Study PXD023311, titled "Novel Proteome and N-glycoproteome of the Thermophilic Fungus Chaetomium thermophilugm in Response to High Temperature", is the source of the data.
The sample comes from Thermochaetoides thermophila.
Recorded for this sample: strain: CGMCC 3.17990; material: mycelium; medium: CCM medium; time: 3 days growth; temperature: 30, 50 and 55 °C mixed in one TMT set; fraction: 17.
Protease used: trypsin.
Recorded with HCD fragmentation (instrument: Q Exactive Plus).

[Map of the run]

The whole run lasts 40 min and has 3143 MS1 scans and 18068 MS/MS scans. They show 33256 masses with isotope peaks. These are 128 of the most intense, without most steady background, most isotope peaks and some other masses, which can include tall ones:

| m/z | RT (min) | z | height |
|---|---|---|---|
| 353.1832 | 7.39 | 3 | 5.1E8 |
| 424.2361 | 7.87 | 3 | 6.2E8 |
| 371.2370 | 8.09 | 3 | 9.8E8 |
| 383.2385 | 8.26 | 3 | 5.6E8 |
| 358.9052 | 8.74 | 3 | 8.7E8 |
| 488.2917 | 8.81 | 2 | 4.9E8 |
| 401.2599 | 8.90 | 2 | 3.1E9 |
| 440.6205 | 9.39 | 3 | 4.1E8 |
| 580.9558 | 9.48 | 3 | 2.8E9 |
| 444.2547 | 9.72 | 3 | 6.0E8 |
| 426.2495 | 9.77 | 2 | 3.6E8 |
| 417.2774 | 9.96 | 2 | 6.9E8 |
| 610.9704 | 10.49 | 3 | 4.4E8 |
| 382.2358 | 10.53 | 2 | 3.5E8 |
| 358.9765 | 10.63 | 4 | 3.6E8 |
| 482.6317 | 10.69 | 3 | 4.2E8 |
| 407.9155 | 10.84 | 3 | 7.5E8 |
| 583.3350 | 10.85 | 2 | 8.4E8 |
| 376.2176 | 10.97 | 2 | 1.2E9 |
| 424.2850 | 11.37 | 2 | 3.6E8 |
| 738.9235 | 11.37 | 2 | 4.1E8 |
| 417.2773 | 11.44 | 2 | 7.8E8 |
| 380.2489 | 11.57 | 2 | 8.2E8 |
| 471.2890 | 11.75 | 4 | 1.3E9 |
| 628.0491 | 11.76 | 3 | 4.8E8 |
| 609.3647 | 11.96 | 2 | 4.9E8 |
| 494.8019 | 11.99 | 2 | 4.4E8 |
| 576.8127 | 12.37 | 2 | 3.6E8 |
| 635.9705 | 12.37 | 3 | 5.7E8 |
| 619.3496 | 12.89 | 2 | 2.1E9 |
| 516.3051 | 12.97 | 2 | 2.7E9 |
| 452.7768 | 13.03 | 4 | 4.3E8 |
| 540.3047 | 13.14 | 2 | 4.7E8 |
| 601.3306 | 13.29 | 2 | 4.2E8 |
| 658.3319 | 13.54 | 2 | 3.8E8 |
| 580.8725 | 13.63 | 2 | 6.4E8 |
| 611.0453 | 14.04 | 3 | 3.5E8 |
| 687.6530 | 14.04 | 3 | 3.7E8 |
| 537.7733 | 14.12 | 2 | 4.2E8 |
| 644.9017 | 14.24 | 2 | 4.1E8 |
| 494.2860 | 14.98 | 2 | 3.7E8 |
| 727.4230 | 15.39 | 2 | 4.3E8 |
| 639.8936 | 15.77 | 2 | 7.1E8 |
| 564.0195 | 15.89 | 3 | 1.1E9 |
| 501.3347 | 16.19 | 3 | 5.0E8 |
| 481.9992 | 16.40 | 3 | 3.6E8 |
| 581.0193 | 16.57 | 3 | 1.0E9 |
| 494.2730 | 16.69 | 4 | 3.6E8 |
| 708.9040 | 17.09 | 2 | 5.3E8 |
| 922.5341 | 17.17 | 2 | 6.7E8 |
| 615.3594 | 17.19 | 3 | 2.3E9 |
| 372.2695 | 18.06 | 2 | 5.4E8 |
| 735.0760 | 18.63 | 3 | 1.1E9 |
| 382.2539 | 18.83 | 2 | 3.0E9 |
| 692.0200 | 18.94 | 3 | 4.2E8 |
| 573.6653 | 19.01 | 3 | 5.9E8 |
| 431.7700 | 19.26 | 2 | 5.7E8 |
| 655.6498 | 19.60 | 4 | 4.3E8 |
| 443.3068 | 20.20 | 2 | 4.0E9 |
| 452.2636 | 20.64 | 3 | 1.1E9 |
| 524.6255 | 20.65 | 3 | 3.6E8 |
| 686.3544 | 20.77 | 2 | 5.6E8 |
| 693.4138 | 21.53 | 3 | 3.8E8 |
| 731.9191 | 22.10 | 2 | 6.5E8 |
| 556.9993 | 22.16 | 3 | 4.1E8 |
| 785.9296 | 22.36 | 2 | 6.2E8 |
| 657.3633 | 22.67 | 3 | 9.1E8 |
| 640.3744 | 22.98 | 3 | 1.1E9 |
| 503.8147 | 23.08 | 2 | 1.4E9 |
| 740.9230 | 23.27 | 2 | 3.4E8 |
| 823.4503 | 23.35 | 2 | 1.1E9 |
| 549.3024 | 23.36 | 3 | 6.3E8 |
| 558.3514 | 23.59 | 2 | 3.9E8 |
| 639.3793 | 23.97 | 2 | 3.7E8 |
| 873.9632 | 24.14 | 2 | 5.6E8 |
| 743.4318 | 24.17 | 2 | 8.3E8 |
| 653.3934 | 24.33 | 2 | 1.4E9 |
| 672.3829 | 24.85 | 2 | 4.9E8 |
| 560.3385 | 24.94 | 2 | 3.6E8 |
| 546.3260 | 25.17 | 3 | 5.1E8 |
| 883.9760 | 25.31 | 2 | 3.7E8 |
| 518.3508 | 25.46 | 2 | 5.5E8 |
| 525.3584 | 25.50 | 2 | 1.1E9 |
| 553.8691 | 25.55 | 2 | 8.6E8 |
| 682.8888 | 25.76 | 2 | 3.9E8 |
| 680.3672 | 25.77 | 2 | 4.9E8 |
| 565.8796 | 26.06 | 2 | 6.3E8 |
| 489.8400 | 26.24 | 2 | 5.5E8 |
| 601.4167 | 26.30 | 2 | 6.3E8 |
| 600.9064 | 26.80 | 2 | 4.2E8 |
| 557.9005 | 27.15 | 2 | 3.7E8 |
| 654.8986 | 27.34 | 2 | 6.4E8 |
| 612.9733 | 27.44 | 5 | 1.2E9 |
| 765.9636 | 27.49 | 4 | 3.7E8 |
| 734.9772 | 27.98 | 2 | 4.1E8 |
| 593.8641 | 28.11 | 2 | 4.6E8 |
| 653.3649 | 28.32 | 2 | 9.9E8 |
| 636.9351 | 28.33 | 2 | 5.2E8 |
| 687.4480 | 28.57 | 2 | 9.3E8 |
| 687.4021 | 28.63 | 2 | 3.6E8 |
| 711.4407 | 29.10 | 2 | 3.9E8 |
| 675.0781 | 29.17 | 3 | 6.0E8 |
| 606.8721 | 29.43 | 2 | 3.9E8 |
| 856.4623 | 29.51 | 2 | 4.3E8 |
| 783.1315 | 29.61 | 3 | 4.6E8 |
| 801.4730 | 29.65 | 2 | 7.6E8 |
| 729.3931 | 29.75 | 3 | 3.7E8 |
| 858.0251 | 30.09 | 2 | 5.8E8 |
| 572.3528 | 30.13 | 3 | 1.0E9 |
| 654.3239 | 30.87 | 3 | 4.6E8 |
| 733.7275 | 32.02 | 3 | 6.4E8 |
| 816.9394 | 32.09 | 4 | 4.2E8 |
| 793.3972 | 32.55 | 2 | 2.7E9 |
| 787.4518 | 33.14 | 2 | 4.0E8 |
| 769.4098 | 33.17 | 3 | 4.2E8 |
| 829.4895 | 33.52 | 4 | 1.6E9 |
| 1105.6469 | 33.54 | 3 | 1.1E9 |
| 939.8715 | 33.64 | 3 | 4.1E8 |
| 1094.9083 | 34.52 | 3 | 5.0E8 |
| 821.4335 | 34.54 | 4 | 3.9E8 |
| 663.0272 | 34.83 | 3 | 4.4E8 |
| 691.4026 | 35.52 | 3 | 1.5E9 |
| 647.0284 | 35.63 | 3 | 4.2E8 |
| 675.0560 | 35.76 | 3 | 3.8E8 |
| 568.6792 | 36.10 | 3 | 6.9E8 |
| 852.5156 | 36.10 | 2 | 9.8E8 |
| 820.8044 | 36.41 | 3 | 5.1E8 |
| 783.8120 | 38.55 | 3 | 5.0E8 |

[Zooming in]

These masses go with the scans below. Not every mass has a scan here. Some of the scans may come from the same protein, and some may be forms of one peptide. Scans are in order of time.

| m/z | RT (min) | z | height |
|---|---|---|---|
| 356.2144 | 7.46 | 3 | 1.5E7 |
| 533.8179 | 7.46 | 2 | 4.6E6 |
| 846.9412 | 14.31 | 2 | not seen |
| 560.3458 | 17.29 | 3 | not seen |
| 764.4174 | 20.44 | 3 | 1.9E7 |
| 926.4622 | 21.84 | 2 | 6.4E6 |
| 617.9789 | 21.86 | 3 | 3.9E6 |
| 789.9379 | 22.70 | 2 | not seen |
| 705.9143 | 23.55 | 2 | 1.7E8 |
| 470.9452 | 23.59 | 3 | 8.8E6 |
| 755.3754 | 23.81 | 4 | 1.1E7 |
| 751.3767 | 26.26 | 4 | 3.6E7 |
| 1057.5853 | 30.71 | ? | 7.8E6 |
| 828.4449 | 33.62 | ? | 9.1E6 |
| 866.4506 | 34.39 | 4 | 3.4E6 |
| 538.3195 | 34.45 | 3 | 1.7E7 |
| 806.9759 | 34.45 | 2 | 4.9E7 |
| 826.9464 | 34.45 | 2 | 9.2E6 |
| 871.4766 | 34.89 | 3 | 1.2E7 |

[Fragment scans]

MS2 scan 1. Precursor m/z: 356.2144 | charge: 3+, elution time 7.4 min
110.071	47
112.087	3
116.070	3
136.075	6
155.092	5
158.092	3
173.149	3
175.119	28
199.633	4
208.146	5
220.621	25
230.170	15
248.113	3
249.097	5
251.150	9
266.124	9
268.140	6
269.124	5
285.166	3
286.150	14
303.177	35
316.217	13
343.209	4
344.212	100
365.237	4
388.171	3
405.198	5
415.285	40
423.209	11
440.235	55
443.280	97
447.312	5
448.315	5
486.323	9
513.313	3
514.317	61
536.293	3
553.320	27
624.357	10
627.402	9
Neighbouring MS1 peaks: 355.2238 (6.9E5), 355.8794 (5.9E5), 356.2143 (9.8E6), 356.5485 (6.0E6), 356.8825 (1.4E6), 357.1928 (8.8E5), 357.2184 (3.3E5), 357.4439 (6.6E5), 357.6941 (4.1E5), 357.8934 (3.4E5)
Fragment annotation: 175.119 y1 +R | 303.177 y2 +Q | 440.235 y3 +H | 220.621 y3++ | 553.320 y4 +L | 624.357 y5 +A | 344.212 b1 +(+229.16)-N | 443.280 b2 +V | 514.317 b3 +A | 627.402 b4 +L | 158.092 y1-NH3 | 285.166 y2-H2O | 286.150 y2-NH3 | 423.209 y3-NH3 | 536.293 y4-NH3 | 316.217 a1 | 415.285 a2 | 486.323 a3 | 251.150 internal LH | 266.124 internal HQ | 110.071 immonium H | 112.087 immonium R-NH3 | 230.170 intact tag
Match: (+229.16)-NVALHQR, 0.99
Source protein: proteasome endopeptidase complex (CTHT_0054640, G0SBS7, Chaetomium thermophilum)

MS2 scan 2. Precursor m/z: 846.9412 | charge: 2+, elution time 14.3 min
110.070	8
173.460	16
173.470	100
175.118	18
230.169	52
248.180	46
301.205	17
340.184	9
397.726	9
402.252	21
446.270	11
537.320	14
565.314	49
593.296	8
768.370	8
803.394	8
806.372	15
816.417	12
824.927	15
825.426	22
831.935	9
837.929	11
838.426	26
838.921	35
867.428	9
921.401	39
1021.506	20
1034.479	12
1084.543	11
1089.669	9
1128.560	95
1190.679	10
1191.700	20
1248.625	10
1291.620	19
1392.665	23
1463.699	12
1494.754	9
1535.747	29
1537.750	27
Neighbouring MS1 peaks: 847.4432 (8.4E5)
Fragment annotation: 175.118 y1 +R | 446.270 y4 +LAS | 816.417 y8 | 1128.560 y11 +PNT | 1291.620 y12 +Y | 1392.665 y13 +T | 301.205 b1 +(+229.16)-A | 402.252 b2 +T | 565.314 b3 +Y | 1021.506 b8 | 537.320 a3 | 837.929 precursor-H2O++ | 838.426 precursor-NH3++ | 340.184 internal PEL | 230.169 intact tag | 838.921 precursor-NH3++ isotope
Match: (+229.16)-ATYPNTGSPELASR, 0.99
Source protein: Putative ferrous iron binding protein (CTHT_0012380, G0S153, Chaetomium thermophilum)

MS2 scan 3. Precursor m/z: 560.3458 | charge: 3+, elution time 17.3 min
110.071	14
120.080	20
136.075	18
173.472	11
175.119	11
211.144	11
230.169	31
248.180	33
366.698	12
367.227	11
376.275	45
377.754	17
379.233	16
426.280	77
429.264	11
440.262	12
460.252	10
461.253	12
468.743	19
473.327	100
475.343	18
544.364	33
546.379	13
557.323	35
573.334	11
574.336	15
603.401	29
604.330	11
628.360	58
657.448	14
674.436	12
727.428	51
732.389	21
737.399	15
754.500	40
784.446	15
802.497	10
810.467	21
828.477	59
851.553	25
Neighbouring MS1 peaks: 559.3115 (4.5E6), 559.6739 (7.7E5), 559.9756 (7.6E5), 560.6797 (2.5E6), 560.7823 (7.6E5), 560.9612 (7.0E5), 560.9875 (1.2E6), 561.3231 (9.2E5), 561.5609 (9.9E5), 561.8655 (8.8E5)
Fragment annotation: 376.275 y1 +K(+229.16) | 473.327 y2 +P | 544.364 y3 +A | 657.448 y4 +L | 754.500 y5 +P | 377.754 y5++ | 851.553 y6 +P | 426.280 y6++ | 429.264 b2 +(+229.16)-QA | 557.323 b3 +Q | 628.360 b4 +A | 727.428 b5 +V | 828.477 b6 +T | 810.467 b6-H2O | 211.144 internal PL | 379.233 internal PPLA | 230.169 intact tag
Match: (+229.16)-QAQAVTPPLAPK(+229.16), 0.99
Source protein: Uncharacterized protein (CTHT_0070530, G0SHM2, Chaetomium thermophilum)
Probably mixed in: (+229.16)-M(+15.99)VQQFGAAGAVK(+229.16) [z=3] - 475.343 y2 | 546.379 y3 | 603.401 y4 | 604.330 b3 | 674.436 y5 | 732.389 b4 | 802.497 y7

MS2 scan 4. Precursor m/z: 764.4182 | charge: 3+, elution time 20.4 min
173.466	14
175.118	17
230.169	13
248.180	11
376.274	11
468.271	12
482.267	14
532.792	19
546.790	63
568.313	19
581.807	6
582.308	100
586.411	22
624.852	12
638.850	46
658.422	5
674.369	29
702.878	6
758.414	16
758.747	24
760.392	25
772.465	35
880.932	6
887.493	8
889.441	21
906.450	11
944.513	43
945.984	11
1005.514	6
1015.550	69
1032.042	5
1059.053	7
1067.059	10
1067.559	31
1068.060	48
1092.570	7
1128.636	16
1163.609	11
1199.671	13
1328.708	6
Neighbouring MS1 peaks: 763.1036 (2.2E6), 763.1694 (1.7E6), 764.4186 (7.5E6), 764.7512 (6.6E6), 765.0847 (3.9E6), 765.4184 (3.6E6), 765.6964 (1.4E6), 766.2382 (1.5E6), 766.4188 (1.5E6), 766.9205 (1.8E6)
Fragment annotation: 175.118 y1 +R | 658.422 y6 | 772.465 y7 +N | 887.493 y8 +D | 944.513 y9 +G | 1015.550 y10 +A | 1128.636 y11 +I | 1199.671 y12 +A | 1328.708 y13 +E | 482.267 b4++ | 1092.570 b5 +E | 546.790 b5++ | 1163.609 b6 +A | 582.308 b6++ | 638.850 b7++ +I | 674.369 b8++ +A | 702.878 b9++ +G | 760.392 b10++ +D | 889.441 b13++ +NSG | 945.984 b14++ +L | 880.932 b13-NH3++ | 758.414 precursor-H2O+++ | 758.747 precursor-NH3+++ | 230.169 intact tag
Match: (+229.16)-K(+229.16)SC(+57.02)EEAIAGDNSGLLLR, 0.99
Source protein: Elongation factor Tu (CTHT_0065730, G0SGB5, Chaetomium thermophilum)

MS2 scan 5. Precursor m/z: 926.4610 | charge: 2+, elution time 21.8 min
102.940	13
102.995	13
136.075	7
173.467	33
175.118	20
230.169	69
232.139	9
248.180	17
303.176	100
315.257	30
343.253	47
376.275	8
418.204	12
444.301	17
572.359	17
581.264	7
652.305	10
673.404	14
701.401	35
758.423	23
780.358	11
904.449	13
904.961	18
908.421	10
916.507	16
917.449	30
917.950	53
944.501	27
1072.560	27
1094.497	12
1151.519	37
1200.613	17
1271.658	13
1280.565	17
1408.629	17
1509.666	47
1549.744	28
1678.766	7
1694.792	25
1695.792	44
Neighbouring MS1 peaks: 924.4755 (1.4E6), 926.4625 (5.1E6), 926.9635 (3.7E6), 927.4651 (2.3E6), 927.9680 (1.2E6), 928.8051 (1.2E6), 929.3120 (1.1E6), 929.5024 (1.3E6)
Fragment annotation: 175.118 y1 +R | 232.139 y2 +G | 303.176 y3 +A | 418.204 y4 +D | 581.264 y5 +Y | 652.305 y6 +A | 780.358 y7 +Q | 908.421 y8 +Q | 1094.497 y9 +W | 1151.519 y10 +G | 1280.565 y11 +E | 1408.629 y12 +Q | 1509.666 y13 +T | 343.253 b1 +(+229.16)-L | 444.301 b2 +T | 572.359 b3 +Q | 701.401 b4 +E | 758.423 b5 +G | 944.501 b6 +W | 1072.560 b7 +Q | 1200.613 b8 +Q | 1271.658 b9 +A | 1549.744 b11 +YD | 315.257 a1 | 673.404 a4 | 916.507 a6 | 917.449 precursor-H2O++ | 917.950 precursor-NH3++ | 136.075 immonium Y | 230.169 intact tag
Match: (+229.16)-LTQEGWQQAYDAGR, 0.99
Source protein: Phosphoglycerate mutase-like protein (CTHT_0002450, G0RZC2, Chaetomium thermophilum)

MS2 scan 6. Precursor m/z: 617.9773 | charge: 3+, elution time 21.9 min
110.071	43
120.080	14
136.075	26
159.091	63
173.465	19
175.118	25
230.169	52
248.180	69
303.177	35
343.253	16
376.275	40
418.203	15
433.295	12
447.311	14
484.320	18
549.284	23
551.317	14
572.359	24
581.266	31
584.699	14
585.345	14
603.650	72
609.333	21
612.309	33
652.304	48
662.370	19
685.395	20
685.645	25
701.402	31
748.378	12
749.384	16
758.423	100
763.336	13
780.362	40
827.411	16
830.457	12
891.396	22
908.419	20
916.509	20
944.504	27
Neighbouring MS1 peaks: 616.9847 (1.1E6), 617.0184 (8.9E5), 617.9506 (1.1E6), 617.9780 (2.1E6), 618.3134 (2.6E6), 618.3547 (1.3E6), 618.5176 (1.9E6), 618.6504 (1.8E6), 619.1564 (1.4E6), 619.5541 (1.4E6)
The same neutral mass as scan 5, at another charge and at about the same time. Recurring here: scan 5's b6, y1, y3, y4, y5, y6, y7 and y8.
Fragment annotation: 175.118 y1 +R | 303.177 y3 +AG | 418.203 y4 +D | 581.266 y5 +Y | 652.304 y6 +A | 780.362 y7 +Q | 908.419 y8 +Q | 343.253 b1 +(+229.16)-L | 572.359 b3 +TQ | 701.402 b4 +E | 758.423 b5 +G | 944.504 b6 +W | 763.336 y7-NH3 | 891.396 y8-NH3 | 916.509 a6 | 136.075 immonium Y | 159.091 immonium W | 230.169 intact tag
Match: (+229.16)-LTQEGWQQAYDAGR, 0.99
Source protein: Phosphoglycerate mutase-like protein (CTHT_0002450, G0RZC2, Chaetomium thermophilum)

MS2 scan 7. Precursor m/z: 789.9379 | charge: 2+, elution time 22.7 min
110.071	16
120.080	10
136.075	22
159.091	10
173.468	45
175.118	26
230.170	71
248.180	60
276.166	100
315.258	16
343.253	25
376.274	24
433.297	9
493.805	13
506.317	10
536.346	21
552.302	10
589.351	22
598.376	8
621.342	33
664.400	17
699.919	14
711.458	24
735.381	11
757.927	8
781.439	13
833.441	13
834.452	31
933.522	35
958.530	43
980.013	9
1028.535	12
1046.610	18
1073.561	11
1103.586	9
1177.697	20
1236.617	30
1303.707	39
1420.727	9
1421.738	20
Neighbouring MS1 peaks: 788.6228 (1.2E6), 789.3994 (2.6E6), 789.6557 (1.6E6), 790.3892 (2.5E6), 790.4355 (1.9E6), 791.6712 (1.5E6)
Fragment annotation: 175.118 y1 +R | 276.166 y2 +T | 958.530 y10 | 1073.561 y11 +D | 1236.617 y12 +Y | 343.253 b1 +(+229.16)-I | 506.317 b2 +Y | 621.342 b3 +D | 735.381 b5 +GG | 834.452 b6 +V | 933.522 b7 +V | 1046.610 b8 +I | 1303.707 b11 +AAD | 315.258 a1 | 136.075 immonium Y | 230.170 intact tag
Match: (+229.16)-IYDGGVVIAADTR, 0.99
Source protein: proteasome endopeptidase complex (CTHT_0054640, G0SBS7, Chaetomium thermophilum)

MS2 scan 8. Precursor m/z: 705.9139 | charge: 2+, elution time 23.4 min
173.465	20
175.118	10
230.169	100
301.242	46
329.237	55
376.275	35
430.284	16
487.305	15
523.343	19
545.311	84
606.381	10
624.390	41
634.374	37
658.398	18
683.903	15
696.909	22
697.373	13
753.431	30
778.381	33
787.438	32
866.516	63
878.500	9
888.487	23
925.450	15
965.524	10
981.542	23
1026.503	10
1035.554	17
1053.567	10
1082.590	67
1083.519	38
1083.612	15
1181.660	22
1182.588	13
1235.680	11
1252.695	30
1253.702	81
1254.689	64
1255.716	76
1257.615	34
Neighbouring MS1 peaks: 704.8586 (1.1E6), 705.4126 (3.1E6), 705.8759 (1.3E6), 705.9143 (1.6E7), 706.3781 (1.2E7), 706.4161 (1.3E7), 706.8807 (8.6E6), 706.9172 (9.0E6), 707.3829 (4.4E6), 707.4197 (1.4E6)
Fragment annotation: 376.275 y1 +K(+229.16) | 523.343 y2 +F | 624.390 y3 +T | 753.431 y4 +E | 866.516 y5 +I | 981.542 y6 +D | 1082.590 y7 +T | 329.237 b1 +(+229.16)-V | 430.284 b2 +T | 545.311 b3 +D | 658.398 b4 +I | 787.438 b5 +E | 888.487 b6 +T | 1035.554 b7 +F | 606.381 y3-H2O | 301.242 a1 | 696.909 precursor-H2O++ | 230.169 intact tag
Match: (+229.16)-VTDIETFK(+229.16), 0.99
Source protein: Elongation factor Tu (CTHT_0065730, G0SGB5, Chaetomium thermophilum)
Probably mixed in: (+229.16)-VGTFPFSANSR [z=2] - 175.118 y1 | 487.305 b3 | 634.374 b4 | 778.381 y7 | 878.500 b6 | 925.450 y8 | 965.524 b7 | 1026.503 y9 | 1083.519 y10

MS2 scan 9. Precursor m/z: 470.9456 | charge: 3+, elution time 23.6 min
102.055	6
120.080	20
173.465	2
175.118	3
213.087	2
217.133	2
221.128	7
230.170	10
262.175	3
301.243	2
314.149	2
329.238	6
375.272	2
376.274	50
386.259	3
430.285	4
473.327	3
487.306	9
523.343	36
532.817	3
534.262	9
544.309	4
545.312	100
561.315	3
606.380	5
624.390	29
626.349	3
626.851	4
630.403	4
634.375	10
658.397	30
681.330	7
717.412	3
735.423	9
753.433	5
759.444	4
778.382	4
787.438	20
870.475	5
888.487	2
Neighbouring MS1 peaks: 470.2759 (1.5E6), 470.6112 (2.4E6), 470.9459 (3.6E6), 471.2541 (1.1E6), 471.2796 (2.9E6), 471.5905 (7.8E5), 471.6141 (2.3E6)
The same neutral mass as scan 8, at another charge and at about the same time. Shared peaks include scan 8's b3, b4, b5, b6, y1, y2, y3 and y4.
Fragment annotation: 376.274 y1 +K(+229.16) | 523.343 y2 +F | 262.175 y2++ | 624.390 y3 +T | 753.433 y4 +E | 329.238 b1 +(+229.16)-V | 430.285 b2 +T | 545.312 b3 +D | 658.397 b4 +I | 787.438 b5 +E | 888.487 b6 +T | 606.380 y3-H2O | 735.423 y4-H2O | 870.475 b6-H2O | 301.243 a1 | 630.403 a4 | 759.444 a5 | 102.055 immonium E | 120.080 immonium F | 230.170 intact tag
Match: (+229.16)-VTDIETFK(+229.16), 0.99
Source protein: Elongation factor Tu (CTHT_0065730, G0SGB5, Chaetomium thermophilum)
Probably mixed in: (+229.16)-VGTFPFSANSR [z=3] - 175.118 y1 | 386.259 b2 | 487.306 b3 | 534.262 y5 | 634.375 b4 | 681.330 y6 | 778.382 y7

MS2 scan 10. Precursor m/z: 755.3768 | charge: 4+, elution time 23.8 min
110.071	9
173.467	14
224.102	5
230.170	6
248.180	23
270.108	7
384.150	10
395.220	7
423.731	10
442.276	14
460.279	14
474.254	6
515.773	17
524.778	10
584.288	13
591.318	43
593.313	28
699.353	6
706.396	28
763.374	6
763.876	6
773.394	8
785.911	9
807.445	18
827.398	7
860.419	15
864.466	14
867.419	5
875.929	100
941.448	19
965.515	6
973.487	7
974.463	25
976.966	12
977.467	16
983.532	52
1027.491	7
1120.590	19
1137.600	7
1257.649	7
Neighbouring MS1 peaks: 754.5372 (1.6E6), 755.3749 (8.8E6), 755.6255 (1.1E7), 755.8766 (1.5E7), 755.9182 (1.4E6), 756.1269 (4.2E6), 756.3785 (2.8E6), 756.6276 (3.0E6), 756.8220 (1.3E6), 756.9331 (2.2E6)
Fragment annotation: 442.276 y4 | 773.394 y7 +AME | 983.532 y9 +PI | 1120.590 y10 +H | 1257.649 y11 +H | 785.911 y14++ +AEI | 973.487 y17++ +EM(+15.99)V | 460.279 b2 +(+229.16)-MV | 591.318 b3 +M | 860.419 b6 +PGD | 974.463 b7 +N | 965.515 y9-H2O | 270.108 internal PGD | 384.150 internal PGDN | 110.071 immonium H | 230.170 intact tag
Match: (+229.16)-MVMPGDNVEM(+15.99)VAEIHHPIAMEPGLR, 0.90
Source protein: Elongation factor Tu (CTHT_0065730, G0SGB5, Chaetomium thermophilum)

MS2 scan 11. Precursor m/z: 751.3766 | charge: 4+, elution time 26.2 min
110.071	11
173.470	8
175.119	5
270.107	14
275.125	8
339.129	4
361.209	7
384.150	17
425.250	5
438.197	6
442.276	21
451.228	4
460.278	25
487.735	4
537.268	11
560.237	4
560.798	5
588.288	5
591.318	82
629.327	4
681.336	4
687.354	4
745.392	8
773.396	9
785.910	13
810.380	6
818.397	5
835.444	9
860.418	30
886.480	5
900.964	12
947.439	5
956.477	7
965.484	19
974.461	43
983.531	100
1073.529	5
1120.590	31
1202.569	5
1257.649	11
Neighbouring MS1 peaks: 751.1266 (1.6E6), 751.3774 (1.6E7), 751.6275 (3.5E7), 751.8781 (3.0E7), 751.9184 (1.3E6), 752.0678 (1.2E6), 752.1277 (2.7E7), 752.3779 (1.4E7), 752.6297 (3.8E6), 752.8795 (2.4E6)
Relative to scan 10, the neutral mass is about 16.00 Da lighter. The peaks in common include that scan's b6, b7, y4, y7, y9, y10, y11 and y14++. Moved by the same mass, divided by the ion's charge: that scan's y17++ to 965.484.
Fragment annotation: 175.119 y1 +R | 442.276 y4 +PGL | 773.396 y7 +AME | 886.480 y8 +I | 983.531 y9 +P | 1120.590 y10 +H | 560.798 y10++ | 1257.649 y11 +H | 629.327 y11++ | 785.910 y14++ +AEI | 835.444 y15++ +V | 900.964 y16++ +M | 965.484 y17++ +E | 361.209 b1 +(+229.16)-M | 460.278 b2 +V | 591.318 b3 +M | 745.392 b5 +PG | 860.418 b6 +D | 974.461 b7 +N | 1073.529 b8 +V | 1202.569 b9 +E | 425.250 y4-NH3 | 956.477 y17-H2O++ | 270.107 internal PGD | 275.125 internal HH | 384.150 internal PGDN | 451.228 internal AEIH | 110.071 immonium H
Match: (+229.16)-MVMPGDNVEMVAEIHHPIAMEPGLR, 0.99
Source protein: Elongation factor Tu (CTHT_0065730, G0SGB5, Chaetomium thermophilum)

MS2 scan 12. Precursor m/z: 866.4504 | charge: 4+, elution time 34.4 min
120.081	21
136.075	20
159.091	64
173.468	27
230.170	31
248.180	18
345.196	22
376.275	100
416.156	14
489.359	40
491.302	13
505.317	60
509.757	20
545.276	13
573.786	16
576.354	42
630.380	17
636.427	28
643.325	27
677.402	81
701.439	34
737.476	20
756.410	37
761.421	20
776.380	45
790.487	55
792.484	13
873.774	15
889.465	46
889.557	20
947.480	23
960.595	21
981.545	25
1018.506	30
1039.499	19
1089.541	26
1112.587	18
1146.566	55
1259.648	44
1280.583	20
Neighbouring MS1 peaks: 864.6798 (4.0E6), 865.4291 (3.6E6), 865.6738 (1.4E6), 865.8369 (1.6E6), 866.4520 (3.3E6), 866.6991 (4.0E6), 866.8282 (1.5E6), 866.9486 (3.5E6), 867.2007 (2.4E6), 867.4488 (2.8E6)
Fragment annotation: 376.275 y1 +K(+229.16) | 505.317 y2 +E | 576.354 y3 +A | 677.402 y4 +T | 790.487 y5 +I | 889.557 y6 +V | 960.595 y7 +A | 776.380 b5 | 889.465 b6 +I | 1018.506 b7 +E | 1089.541 b8 +A | 1146.566 b9 +G | 1259.648 b10 +I | 416.156 internal WND | 159.091 immonium W | 230.170 intact tag
Match: (+229.16)-LC(+57.02)SDAIEAGIWNDLGSGSNVDVAVITAEK(+229.16), 0.90
Source protein: proteasome endopeptidase complex (CTHT_0054640, G0SBS7, Chaetomium thermophilum)

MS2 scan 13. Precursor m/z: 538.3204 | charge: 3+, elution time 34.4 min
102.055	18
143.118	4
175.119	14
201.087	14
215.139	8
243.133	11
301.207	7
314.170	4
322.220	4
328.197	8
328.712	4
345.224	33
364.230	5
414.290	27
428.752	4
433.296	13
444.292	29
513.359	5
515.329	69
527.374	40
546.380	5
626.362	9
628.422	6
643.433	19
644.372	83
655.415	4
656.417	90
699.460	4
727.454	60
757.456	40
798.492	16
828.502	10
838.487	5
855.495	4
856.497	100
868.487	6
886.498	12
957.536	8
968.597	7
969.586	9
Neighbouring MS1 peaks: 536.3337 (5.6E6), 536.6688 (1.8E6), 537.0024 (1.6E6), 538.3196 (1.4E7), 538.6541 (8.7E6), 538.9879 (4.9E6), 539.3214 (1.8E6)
Fragment annotation: 175.119 y1 +R | 345.224 y3 +GI | 444.292 y4 +V | 515.329 y5 +A | 644.372 y6 +E | 757.456 y7 +L | 886.498 y8 +E | 957.536 y9 +A | 301.207 b1 +(+229.16)-A | 414.290 b2 +L | 527.374 b3 +L | 656.417 b4 +E | 727.454 b5 +A | 856.497 b6 +E | 969.586 b7 +L | 328.197 y3-NH3 | 626.362 y6-H2O | 868.487 y8-H2O | 838.487 b6-H2O | 628.422 a4 | 699.460 a5 | 828.502 a6 | 201.087 internal EA | 215.139 internal LE-CO | 243.133 internal LE | 314.170 internal LEA | 102.055 immonium E
Match: (+229.16)-ALLEAELEAVGIR, 0.99
Source protein: Putative GTP-binding protein (CTHT_0028660, G0S7S6, Chaetomium thermophilum)

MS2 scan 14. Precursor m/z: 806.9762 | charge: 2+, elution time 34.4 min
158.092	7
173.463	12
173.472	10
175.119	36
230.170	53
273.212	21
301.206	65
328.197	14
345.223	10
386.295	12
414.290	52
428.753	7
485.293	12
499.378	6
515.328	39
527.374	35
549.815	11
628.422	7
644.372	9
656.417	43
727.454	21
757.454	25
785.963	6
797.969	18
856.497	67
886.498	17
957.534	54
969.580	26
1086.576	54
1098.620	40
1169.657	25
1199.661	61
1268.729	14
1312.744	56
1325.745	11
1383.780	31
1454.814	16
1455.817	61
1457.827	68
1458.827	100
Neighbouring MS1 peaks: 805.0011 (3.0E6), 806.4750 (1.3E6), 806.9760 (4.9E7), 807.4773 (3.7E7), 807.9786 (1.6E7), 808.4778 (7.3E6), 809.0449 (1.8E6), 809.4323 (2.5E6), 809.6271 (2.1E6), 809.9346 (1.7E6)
The same neutral mass as scan 13, in a different charge state and at about the same time. Recurring here: that scan's b7, y1, y3, y5, y6, y7, y8 and y9.
Fragment annotation: 175.119 y1 +R | 345.223 y3 +GI | 515.328 y5 +AV | 644.372 y6 +E | 757.454 y7 +L | 886.498 y8 +E | 957.534 y9 +A | 1086.576 y10 +E | 1199.661 y11 +L | 1312.744 y12 +L | 301.206 b1 +(+229.16)-A | 414.290 b2 +L | 527.374 b3 +L | 656.417 b4 +E | 727.454 b5 +A | 856.497 b6 +E | 969.580 b7 +L | 1098.620 b8 +E | 1169.657 b9 +A | 1268.729 b10 +V | 1325.745 b11 +G | 158.092 y1-NH3 | 328.197 y3-NH3 | 273.212 a1 | 386.295 a2 | 499.378 a3 | 628.422 a4 | 797.969 precursor-H2O++ | 230.170 intact tag
Match: (+229.16)-ALLEAELEAVGIR, 0.99
Source protein: Putative GTP-binding protein (CTHT_0028660, G0S7S6, Chaetomium thermophilum)

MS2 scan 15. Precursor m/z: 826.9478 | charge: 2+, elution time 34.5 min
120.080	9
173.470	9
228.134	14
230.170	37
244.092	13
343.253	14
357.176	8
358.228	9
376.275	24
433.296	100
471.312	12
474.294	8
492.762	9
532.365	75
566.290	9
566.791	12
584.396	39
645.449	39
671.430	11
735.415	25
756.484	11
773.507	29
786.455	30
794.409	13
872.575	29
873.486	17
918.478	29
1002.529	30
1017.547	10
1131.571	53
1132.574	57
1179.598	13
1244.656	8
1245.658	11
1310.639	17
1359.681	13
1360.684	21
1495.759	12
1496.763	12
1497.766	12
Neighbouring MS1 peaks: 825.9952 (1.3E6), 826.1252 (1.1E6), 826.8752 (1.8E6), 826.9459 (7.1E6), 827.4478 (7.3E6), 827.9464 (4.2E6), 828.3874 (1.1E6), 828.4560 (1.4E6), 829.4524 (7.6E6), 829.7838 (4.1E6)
Fragment annotation: 735.415 y7 | 1179.598 y11 | 1310.639 y12 +M | 343.253 b1 +(+229.16)-L | 474.294 b2 +M | 918.478 b6 | 1017.547 b7 +V | 120.080 immonium F | 230.170 intact tag
Match: (+229.16)-LMSIEDVFSIGGR, 0.75
Source protein: Elongation factor Tu (CTHT_0065730, G0SGB5, Chaetomium thermophilum), if the peptide is right

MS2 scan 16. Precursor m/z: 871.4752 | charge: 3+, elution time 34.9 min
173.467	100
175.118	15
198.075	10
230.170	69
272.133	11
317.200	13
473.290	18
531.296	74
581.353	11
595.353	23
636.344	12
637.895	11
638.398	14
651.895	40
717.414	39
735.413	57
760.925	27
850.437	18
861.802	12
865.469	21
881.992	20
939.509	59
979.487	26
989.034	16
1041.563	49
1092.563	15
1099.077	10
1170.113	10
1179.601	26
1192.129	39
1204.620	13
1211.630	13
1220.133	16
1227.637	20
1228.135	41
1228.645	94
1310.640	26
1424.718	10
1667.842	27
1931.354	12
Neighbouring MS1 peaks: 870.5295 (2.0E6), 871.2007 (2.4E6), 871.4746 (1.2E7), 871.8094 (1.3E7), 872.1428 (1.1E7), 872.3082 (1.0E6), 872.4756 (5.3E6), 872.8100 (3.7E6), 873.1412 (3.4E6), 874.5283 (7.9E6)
Fragment annotation: 175.118 y1 +R | 636.344 y6 | 735.413 y7 +V | 850.437 y8 +D | 979.487 y9 +E | 1092.563 y10 +I | 1179.601 y11 +S | 1310.640 y12 +M | 1667.842 y15 +PFL | 1099.077 y17++ +D(+57.02)K(+229.16) | 317.200 b1 +(+229.16)-S | 473.290 b4++ +VD(+57.02)K(+229.16) | 595.353 b6++ +PF | 651.895 b7++ +L | 717.414 b8++ +M | 760.925 b9++ +S | 881.992 b11++ +IE | 939.509 b12++ +D | 989.034 b13++ +V | 272.133 y3-NH3 | 865.469 precursor-H2O+++ | 230.170 intact tag
Match: (+229.16)-SVD(+57.02)K(+229.16)PFLMSIEDVFSIGGR, 0.70
Source protein: Elongation factor Tu (CTHT_0065730, G0SGB5, Chaetomium thermophilum), if the peptide is right

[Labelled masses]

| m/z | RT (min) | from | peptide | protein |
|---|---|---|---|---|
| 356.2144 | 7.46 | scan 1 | (+229.16)-NVALHQR | proteasome endopeptidase complex (G0SBS7) |
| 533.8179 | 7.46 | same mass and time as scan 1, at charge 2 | (+229.16)-NVALHQR | proteasome endopeptidase complex (G0SBS7) |
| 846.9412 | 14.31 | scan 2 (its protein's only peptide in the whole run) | (+229.16)-ATYPNTGSPELASR | Putative ferrous iron binding protein (G0S153) (rests on one peptide) |
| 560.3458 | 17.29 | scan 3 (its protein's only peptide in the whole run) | (+229.16)-QAQAVTPPLAPK(+229.16) | Uncharacterized protein (G0SHM2) (rests on one peptide) |
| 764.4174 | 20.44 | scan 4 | (+229.16)-K(+229.16)SC(+57.02)EEAIAGDNSGLLLR | Elongation factor Tu (G0SGB5) |
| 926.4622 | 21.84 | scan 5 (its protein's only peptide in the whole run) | (+229.16)-LTQEGWQQAYDAGR | Phosphoglycerate mutase-like protein (G0RZC2) (rests on one peptide) |
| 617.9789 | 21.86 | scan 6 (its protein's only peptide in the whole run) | (+229.16)-LTQEGWQQAYDAGR | Phosphoglycerate mutase-like protein (G0RZC2) (rests on one peptide) |
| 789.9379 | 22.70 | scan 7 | (+229.16)-IYDGGVVIAADTR | proteasome endopeptidase complex (G0SBS7) |
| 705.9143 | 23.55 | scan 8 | (+229.16)-VTDIETFK(+229.16) | Elongation factor Tu (G0SGB5) |
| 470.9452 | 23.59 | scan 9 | (+229.16)-VTDIETFK(+229.16) | Elongation factor Tu (G0SGB5) |
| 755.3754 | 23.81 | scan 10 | (+229.16)-MVMPGDNVEM(+15.99)VAEIHHPIAMEPGLR | Elongation factor Tu (G0SGB5) |
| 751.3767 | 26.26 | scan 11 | (+229.16)-MVMPGDNVEMVAEIHHPIAMEPGLR | Elongation factor Tu (G0SGB5) |
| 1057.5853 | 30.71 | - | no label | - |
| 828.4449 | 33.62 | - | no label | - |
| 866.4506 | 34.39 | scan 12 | (+229.16)-LC(+57.02)SDAIEAGIWNDLGSGSNVDVAVITAEK(+229.16) | proteasome endopeptidase complex (G0SBS7) |
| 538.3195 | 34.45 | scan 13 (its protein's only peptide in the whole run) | (+229.16)-ALLEAELEAVGIR | Putative GTP-binding protein (G0S7S6) (rests on one peptide) |
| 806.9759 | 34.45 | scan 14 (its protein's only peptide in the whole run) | (+229.16)-ALLEAELEAVGIR | Putative GTP-binding protein (G0S7S6) (rests on one peptide) |
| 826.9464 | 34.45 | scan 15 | (+229.16)-LMSIEDVFSIGGR (uncertain) | Elongation factor Tu (G0SGB5), if the peptide is right |
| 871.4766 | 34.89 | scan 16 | (+229.16)-SVD(+57.02)K(+229.16)PFLMSIEDVFSIGGR (uncertain) | Elongation factor Tu (G0SGB5), if the peptide is right |

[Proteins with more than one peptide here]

- Scans 1, 7 and 12: 3 peptides of proteasome endopeptidase complex (CTHT_0054640, G0SBS7, Chaetomium thermophilum). These scans cover residues 12-18, 36-48 and 183-211 of its 272 residues.
- Scans 4, 8, 9, 10 and 11: 3 peptides of Elongation factor Tu (CTHT_0065730, G0SGB5, Chaetomium thermophilum). These scans cover residues 301-325 and 400-424 of its 444 residues. Scans 15 and 16 may belong here too.